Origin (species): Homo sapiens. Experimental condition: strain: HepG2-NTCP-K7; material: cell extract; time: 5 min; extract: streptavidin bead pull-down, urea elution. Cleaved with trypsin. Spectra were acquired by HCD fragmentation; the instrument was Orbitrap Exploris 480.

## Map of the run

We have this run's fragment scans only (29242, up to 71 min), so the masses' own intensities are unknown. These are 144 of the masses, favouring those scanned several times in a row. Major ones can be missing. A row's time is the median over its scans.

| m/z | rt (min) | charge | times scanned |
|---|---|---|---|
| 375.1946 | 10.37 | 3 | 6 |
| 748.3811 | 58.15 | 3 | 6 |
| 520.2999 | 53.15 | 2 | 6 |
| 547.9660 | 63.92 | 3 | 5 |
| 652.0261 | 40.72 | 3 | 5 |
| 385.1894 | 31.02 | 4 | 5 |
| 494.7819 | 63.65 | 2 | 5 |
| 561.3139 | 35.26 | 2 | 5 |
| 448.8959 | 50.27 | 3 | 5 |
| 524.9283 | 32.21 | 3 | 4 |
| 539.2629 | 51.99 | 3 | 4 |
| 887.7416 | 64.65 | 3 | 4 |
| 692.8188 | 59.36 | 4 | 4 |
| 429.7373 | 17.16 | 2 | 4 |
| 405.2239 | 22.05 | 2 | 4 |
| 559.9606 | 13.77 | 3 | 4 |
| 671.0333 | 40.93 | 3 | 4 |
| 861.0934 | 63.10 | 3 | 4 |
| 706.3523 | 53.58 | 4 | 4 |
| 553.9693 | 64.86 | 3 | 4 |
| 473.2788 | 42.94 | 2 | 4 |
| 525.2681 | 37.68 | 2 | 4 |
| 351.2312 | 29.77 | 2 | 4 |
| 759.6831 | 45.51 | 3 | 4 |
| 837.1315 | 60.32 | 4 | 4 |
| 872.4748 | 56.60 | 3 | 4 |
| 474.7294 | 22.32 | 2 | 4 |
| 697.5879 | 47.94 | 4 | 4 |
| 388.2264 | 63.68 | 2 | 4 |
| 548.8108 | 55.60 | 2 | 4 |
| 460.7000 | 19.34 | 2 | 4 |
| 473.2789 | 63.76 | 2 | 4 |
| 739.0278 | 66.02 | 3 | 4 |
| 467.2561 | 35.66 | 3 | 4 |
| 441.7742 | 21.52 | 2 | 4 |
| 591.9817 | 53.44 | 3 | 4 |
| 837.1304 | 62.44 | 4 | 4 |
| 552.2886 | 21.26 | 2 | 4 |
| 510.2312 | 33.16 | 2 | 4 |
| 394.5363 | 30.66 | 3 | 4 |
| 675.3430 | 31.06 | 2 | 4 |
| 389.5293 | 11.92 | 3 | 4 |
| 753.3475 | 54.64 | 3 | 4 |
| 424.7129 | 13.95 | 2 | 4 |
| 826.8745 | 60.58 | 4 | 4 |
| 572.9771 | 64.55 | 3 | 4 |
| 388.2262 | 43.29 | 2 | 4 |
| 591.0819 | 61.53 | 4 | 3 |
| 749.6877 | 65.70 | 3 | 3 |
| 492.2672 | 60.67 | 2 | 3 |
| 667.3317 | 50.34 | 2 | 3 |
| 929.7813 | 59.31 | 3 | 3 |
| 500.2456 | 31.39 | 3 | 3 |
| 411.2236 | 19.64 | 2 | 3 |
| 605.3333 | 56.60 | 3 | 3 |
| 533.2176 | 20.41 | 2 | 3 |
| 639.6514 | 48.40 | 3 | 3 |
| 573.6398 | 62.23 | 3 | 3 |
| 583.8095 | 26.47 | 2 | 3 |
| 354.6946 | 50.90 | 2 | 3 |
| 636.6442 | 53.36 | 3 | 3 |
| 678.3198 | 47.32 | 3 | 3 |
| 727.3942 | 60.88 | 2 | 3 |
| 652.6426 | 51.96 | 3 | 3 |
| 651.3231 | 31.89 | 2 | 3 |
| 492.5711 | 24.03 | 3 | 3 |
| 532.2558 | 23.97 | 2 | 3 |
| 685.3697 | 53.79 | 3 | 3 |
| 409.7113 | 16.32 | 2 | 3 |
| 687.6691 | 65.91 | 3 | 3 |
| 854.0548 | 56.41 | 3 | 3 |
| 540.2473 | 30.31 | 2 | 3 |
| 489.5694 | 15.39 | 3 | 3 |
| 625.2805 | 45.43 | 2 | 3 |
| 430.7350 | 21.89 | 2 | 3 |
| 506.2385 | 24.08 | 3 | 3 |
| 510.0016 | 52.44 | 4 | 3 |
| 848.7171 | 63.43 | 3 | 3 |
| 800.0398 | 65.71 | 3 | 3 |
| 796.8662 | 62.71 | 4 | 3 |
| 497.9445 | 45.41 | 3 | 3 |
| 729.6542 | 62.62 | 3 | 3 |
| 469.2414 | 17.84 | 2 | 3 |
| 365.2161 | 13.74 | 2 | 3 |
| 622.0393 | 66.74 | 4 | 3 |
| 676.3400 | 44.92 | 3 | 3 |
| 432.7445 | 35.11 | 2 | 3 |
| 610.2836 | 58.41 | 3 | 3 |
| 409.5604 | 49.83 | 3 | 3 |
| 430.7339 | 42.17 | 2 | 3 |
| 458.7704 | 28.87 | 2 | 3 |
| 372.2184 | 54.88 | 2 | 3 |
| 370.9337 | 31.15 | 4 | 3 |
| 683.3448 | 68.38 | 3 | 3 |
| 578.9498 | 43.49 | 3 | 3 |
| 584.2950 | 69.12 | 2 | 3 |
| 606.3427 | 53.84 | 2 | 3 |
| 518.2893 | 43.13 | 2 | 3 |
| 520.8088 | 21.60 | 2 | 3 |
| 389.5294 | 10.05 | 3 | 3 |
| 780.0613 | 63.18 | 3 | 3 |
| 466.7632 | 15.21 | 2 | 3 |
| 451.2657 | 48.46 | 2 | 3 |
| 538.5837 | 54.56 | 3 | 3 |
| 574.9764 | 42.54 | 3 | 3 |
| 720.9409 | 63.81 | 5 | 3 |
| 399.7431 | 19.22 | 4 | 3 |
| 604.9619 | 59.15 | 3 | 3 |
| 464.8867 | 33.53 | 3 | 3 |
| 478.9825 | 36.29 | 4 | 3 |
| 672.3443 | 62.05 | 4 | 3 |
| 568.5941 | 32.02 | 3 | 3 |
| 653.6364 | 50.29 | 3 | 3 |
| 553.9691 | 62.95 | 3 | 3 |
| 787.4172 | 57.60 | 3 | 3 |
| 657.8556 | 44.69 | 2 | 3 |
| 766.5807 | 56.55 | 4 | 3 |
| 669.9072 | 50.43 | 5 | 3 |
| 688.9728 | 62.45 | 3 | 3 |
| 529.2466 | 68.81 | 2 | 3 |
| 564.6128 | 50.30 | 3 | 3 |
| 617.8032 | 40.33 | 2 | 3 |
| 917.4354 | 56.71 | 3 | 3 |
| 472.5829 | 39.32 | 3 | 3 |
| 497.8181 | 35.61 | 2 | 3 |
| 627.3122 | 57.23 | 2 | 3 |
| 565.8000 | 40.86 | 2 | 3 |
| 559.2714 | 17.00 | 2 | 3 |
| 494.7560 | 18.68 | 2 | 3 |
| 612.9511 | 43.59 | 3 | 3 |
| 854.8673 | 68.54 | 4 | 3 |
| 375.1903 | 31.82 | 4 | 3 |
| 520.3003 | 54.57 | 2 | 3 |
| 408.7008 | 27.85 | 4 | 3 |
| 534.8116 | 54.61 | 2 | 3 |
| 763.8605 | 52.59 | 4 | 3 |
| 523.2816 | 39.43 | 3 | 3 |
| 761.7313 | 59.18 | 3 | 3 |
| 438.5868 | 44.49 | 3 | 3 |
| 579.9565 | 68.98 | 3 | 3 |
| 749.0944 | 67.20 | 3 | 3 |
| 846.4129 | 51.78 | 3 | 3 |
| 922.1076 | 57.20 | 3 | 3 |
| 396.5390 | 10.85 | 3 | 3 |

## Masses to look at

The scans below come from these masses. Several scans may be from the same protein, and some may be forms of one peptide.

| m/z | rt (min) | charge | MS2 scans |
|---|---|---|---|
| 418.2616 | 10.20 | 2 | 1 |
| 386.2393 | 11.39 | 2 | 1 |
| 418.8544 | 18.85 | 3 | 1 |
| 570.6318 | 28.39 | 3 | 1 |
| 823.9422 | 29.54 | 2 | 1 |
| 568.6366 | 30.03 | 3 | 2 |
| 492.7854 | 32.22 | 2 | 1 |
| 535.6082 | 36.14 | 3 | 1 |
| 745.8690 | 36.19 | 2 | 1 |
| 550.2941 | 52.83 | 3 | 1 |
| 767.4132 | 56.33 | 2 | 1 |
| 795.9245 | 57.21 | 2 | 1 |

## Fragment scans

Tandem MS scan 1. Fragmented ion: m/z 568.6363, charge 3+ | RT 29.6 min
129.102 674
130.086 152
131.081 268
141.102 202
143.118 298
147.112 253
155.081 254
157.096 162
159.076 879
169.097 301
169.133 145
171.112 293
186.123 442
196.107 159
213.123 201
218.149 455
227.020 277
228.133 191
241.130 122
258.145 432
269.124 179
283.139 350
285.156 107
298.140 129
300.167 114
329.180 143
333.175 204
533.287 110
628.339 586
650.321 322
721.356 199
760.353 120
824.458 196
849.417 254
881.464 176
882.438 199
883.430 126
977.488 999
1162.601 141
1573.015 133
Explained peaks:
  147.112 y(1) +K
  218.149 y(2) +A
  333.175 y(3) +D
  533.287 y(5) +TV
  977.488 y(9)
  1162.601 y(10) +K(cam)
  159.076 b(2) +TG
  258.145 b(3) +V
  329.180 b(4) +A
  824.458 b(8)
  129.102 y(1)-H2O
  130.086 y(1)-NH3
  131.081 a(2)
  228.133 int(GVA)
  285.156 int(AVN)
  298.140 int(PAE)
Assignment: TGVAVNK(cam)PAEFTVDAK (prob. 90%)

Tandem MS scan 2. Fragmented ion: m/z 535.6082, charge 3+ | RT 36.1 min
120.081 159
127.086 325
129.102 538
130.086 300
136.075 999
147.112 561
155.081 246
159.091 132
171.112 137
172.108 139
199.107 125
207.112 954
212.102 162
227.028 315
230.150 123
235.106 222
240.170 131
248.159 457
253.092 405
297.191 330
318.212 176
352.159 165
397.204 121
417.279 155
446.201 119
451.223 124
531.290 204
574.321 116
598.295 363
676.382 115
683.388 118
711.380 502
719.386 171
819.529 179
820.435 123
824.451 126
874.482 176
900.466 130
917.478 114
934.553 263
Explained peaks:
  147.112 y(1) +K
  318.212 y(2) +K(carb)
  417.279 y(3) +V
  719.386 y(6) +GNM
  820.435 y(7) +T
  917.478 y(8) +P
  235.106 b(2) +AY
  446.201 b(5) +GPG
  129.102 y(1)-H2O
  130.086 y(1)-NH3
  531.290 y(4)-NH3
  900.466 y(8)-NH3
  207.112 a(2)
  127.086 int(GP-CO)
  155.081 int(GP)
  171.112 int(GI)
  199.107 int(PT)
  212.102 int(GPG)
  397.204 int(PGIE)
  136.075 imm. Y
Assignment: AYGPGIEPTGNMVK(carb)K (prob. 90%)

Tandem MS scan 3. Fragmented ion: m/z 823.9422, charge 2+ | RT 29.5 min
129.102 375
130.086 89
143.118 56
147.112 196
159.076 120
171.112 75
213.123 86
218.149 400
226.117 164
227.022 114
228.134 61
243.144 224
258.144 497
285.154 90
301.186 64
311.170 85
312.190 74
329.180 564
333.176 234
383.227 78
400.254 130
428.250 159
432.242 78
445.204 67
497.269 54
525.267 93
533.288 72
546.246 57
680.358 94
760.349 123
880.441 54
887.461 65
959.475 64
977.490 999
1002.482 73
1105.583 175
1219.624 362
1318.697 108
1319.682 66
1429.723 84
Relative to scan 1, the neutral mass is about 57.02 Da lighter. The peaks in common include that scan's b(2), b(3), b(4), y(1), y(2), y(3), y(5) and y(9). Shifted by that mass: that scan's y(10) to 1105.583.
Explained peaks:
  147.112 y(1) +K
  218.149 y(2) +A
  333.176 y(3) +D
  432.242 y(4) +V
  533.288 y(5) +T
  680.358 y(6) +F
  880.441 y(8) +AE
  977.490 y(9) +P
  1105.583 y(10) +K
  1219.624 y(11) +N
  1318.697 y(12) +V
  159.076 b(2) +TG
  258.144 b(3) +V
  329.180 b(4) +A
  428.250 b(5) +V
  1429.723 b(14)
  129.102 y(1)-H2O
  130.086 y(1)-NH3
  959.475 y(9)-H2O
  311.170 b(4)-H2O
  525.267 b(6)-NH3
  301.186 a(4)
  400.254 a(5)
  143.118 int(VA-CO)
  171.112 int(VA)
  228.134 int(GVA)
  243.144 int(NK)
  285.154 int(AVN)
  445.204 int(PAEF)
Assignment: TGVAVNKPAEFTVDAK (prob. 99%)

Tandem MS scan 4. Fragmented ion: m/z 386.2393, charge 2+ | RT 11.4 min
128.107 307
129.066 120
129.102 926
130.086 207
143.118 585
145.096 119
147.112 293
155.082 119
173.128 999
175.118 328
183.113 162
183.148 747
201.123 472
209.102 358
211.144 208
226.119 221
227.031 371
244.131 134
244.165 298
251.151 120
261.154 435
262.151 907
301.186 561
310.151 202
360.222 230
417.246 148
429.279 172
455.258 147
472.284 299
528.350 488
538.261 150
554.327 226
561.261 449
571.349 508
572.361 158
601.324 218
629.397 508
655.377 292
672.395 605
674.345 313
Explained peaks:
  147.112 y(1) +K
  244.165 y(2) +P
  301.186 y(3) +G
  472.284 y(4) +K(carb)
  571.349 y(5) +V
  672.395 y(6) +T
  201.123 b(2) +VT
  129.102 y(1)-H2O
  130.086 y(1)-NH3
  455.258 y(4)-NH3
  554.327 y(5)-NH3
  655.377 y(6)-NH3
  183.113 b(2)-H2O
  173.128 a(2)
Assignment: VTVK(carb)GPK (prob. 80%) / (carb)-VTVKGPK (prob. 5%)
The site of the modification is ambiguous.

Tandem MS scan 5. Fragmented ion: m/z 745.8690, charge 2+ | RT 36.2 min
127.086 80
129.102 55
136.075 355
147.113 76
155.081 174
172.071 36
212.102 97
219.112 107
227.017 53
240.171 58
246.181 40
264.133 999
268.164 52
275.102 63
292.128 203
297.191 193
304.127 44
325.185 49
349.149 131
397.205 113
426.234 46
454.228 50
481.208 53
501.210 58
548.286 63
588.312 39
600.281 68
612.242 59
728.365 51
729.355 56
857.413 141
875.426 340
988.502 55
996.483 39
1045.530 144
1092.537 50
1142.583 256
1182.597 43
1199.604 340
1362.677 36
Explained peaks:
  147.113 y(1) +K
  246.181 y(2) +V
  548.286 y(5) +GNM
  875.426 y(8) +EPT
  988.502 y(9) +I
  1045.530 y(10) +G
  1142.583 y(11) +P
  1199.604 y(12) +G
  1362.677 y(13) +Y
  292.128 b(2) +(cam)-AY
  349.149 b(3) +G
  129.102 y(1)-H2O
  729.355 y(7)-NH3
  857.413 y(8)-H2O
  264.133 a(2)
  127.086 int(GP-CO)
  155.081 int(GP)
  172.071 int(GN)
  212.102 int(GPG)
  268.164 int(PGI)
  325.185 int(GPGI)
  397.205 int(PGIE)
  501.210 int(PTGNM)
  600.281 int(PTGNMV)
  136.075 imm. Y
Assignment: (cam)-AYGPGIEPTGNMVK (prob. 80%) / anything else (prob. 20%)

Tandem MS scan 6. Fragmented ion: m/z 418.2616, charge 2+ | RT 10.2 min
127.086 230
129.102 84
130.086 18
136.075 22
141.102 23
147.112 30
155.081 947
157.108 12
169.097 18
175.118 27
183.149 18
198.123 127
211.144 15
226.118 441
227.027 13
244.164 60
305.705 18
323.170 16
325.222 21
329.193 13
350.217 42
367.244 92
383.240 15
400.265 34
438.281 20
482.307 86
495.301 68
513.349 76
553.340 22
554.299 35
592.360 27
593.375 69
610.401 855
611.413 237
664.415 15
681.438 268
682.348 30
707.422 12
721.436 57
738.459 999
Explained peaks:
  147.112 y(1) +K
  244.164 y(2) +P
  400.265 y(3) +R
  513.349 y(4) +L
  610.401 y(5) +P
  305.705 y(5)(2+)
  681.438 y(6) +A
  738.459 y(7) +G
  155.081 b(2) +PG
  226.118 b(3) +A
  323.170 b(4) +P
  592.360 b(6) +LR
  129.102 y(1)-H2O
  130.086 y(1)-NH3
  383.240 y(3)-NH3
  593.375 y(5)-NH3
  664.415 y(6)-NH3
  721.436 y(7)-NH3
  127.086 a(2)
  198.123 a(3)
  141.102 int(AP-CO)
  169.097 int(AP)
  183.149 int(PL-CO)
  211.144 int(PL)
  367.244 int(PLR)
  438.281 int(APLR)
Assignment: PGAPLRPK (prob. 99%)

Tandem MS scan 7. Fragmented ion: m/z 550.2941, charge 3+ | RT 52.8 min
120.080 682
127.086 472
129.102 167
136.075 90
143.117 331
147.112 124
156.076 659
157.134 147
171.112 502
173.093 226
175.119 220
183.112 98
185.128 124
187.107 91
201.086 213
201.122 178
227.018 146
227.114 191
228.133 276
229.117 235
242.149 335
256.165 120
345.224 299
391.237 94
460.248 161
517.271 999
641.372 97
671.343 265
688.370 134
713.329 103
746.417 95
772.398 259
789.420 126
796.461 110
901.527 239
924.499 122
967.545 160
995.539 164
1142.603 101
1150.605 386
Explained peaks:
  175.119 y(1) +R
  345.224 y(3) +AV
  460.248 y(4) +D
  517.271 y(5) +G
  688.370 y(6) +K(carb)
  789.420 y(7) +T
  229.117 b(2) +LD
  671.343 y(6)-NH3
  772.398 y(7)-NH3
  201.122 a(2)
  120.080 imm. F
Assignment: LDVQFSGLTK(carb)GDAVR (prob. 90%)

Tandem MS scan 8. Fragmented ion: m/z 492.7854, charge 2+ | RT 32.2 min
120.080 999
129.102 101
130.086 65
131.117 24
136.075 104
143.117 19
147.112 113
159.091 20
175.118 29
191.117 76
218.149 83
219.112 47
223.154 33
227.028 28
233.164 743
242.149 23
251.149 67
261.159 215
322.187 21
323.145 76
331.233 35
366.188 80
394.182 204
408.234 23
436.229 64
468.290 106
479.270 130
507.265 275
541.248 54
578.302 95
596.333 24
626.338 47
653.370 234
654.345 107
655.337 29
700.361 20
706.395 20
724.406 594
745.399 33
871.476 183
Explained peaks:
  147.112 y(1) +K
  218.149 y(2) +A
  331.233 y(3) +I
  468.290 y(4) +H
  653.370 y(6) +GQ
  724.406 y(7) +A
  871.476 y(8) +F
  261.159 b(2) +LF
  129.102 y(1)-H2O
  130.086 y(1)-NH3
  233.164 a(2)
  191.117 int(FA-CO)
  219.112 int(FA)
  223.154 int(HI-CO)
  251.149 int(HI)
  322.187 int(HIA)
  323.145 int(GQH)
  394.182 int(AGQH)
  436.229 int(GQHI)
  120.080 imm. F
Assignment: LFAGQHIAK (prob. 99%)

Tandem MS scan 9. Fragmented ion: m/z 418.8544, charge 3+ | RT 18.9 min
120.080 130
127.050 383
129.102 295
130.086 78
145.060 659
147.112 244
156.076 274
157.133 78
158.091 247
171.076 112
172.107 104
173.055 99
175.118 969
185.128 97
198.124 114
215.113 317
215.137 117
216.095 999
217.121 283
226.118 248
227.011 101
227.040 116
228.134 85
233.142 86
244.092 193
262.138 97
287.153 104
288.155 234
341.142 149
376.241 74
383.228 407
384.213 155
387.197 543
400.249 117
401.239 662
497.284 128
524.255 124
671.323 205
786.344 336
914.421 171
Explained peaks:
  175.118 y(1) +R
  387.197 y(3) +PD
  524.255 y(4) +H
  671.323 y(5) +F
  786.344 y(6) +D
  173.055 b(1) +(cam)-D
  244.092 b(2) +A
  341.142 b(3) +P
  158.091 y(1)-NH3
  145.060 a(1)
  216.095 a(2)
  198.124 int(PQ-CO)
  226.118 int(PQ)
  120.080 imm. F
Assignment: (cam)-DAPQDFHPDR (prob. 85%) / anything else (prob. 15%)

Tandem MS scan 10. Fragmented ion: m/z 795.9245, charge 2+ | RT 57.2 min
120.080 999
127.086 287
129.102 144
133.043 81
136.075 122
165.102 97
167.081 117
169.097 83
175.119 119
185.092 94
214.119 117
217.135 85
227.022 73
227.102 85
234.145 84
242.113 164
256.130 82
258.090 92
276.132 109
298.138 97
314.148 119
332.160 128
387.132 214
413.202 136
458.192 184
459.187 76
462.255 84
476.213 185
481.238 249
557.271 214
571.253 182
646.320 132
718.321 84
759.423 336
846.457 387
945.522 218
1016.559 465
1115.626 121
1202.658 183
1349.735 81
Explained peaks:
  234.145 y(2) +SK
  462.255 y(4) +DL
  759.423 y(7) +PSL
  846.457 y(8) +S
  945.522 y(9) +V
  1016.559 y(10) +A
  1115.626 y(11) +V
  1202.658 y(12) +S
  1349.735 y(13) +F
  242.113 b(2) +(cam)-SP
  476.213 b(4) +FS
  646.320 b(6) +VA
  129.102 y(1)-H2O
  557.271 b(5)-H2O
  214.119 a(2)
  167.081 int(SP-H2O)
  185.092 int(SP)
  314.148 int(PFS-H2O)
  332.160 int(PFS)
  413.202 int(PSLD)
  120.080 imm. F
Assignment: (cam)-SPFSVAVSPSLDLSK (prob. 65%) / anything else (prob. 35%)

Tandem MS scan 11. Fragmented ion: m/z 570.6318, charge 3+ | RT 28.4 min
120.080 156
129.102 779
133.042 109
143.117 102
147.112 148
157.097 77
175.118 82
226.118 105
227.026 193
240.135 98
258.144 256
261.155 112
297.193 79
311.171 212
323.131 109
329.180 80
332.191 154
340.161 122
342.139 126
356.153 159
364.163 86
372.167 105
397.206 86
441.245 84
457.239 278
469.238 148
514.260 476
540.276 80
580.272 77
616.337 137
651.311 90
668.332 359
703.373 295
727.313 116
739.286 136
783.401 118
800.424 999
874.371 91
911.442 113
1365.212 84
Explained peaks:
  147.112 y(1) +K
  261.155 y(2) +N
  332.191 y(3) +A
  616.337 y(6) +GNI
  703.373 y(7) +S
  800.424 y(8) +P
  157.097 b(1) +(cam)-V
  258.144 b(2) +T
  329.180 b(3) +A
  457.239 b(4) +Q
  514.260 b(5) +G
  668.332 b(7) +PG
  783.401 y(8)-NH3
  240.135 b(2)-H2O
  311.171 b(3)-H2O
  651.311 b(7)-NH3
  129.102 a(1)
  340.161 int(QGPG)
  356.153 int(PSGN)
  397.206 int(PGLE)
  469.238 int(PSGNI)
  540.276 int(PSGNIA)
Assignment: (cam)-VTAQGPGLEPSGNIANK (prob. 90%)

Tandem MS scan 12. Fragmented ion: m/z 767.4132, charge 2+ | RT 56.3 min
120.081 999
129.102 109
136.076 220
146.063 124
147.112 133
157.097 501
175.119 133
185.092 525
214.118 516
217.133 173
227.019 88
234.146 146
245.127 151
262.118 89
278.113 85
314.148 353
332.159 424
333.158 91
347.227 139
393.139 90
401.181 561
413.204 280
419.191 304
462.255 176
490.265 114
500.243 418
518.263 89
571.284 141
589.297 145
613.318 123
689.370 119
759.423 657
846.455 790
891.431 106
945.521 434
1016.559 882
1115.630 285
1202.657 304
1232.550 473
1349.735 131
Explained peaks:
  147.112 y(1) +K
  234.146 y(2) +S
  347.227 y(3) +L
  462.255 y(4) +D
  759.423 y(7) +PSL
  846.455 y(8) +S
  945.521 y(9) +V
  1016.559 y(10) +A
  1115.630 y(11) +V
  1202.657 y(12) +S
  1349.735 y(13) +F
  185.092 b(2) +SP
  332.159 b(3) +F
  419.191 b(4) +S
  518.263 b(5) +V
  589.297 b(6) +A
  129.102 y(1)-H2O
  314.148 b(3)-H2O
  401.181 b(4)-H2O
  571.284 b(6)-H2O
  157.097 a(2)
  490.265 a(5)
  217.133 int(PF-CO)
  245.127 int(PF)
  413.204 int(PSLD)
  613.318 int(PSLDLS)
  120.081 imm. F
Assignment: SPFSVAVSPSLDLSK (prob. 99%)

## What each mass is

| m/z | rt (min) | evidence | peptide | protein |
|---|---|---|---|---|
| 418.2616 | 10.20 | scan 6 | PGAPLRPK | FLNA |
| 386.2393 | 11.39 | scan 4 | VTVK(carb)GPK (site uncertain) | FLNA (or a close relative) |
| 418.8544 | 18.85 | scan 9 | (cam)-DAPQDFHPDR | FLNA |
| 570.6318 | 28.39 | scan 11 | (cam)-VTAQGPGLEPSGNIANK | FLNA |
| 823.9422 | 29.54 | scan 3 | TGVAVNKPAEFTVDAK | FLNA |
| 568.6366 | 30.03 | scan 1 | TGVAVNK(cam)PAEFTVDAK | FLNA |
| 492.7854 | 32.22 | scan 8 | LFAGQHIAK | FLNA |
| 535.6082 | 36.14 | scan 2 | AYGPGIEPTGNMVK(carb)K | FLNA |
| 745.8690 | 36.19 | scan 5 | (cam)-AYGPGIEPTGNMVK (uncertain) | FLNA, if the peptide is right |
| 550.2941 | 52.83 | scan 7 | LDVQFSGLTK(carb)GDAVR | FLNA |
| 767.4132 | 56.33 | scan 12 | SPFSVAVSPSLDLSK | FLNA |
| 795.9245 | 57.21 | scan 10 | (cam)-SPFSVAVSPSLDLSK (uncertain) | FLNA, if the peptide is right |

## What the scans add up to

- Scans 1, 2, 3, 4, 6, 7, 8, 9, 11 and 12: 9 peptides of Filamin-A (FLNA, P21333). These scans cover residues 271-278, 286-300, 359-367, 384-400, 517-523, 665-674, 685-700, 907-921 and 959-973 of its 2647 residues. 1 of the peptides could also come from a close relative. Scans 5 and 10 may belong here too.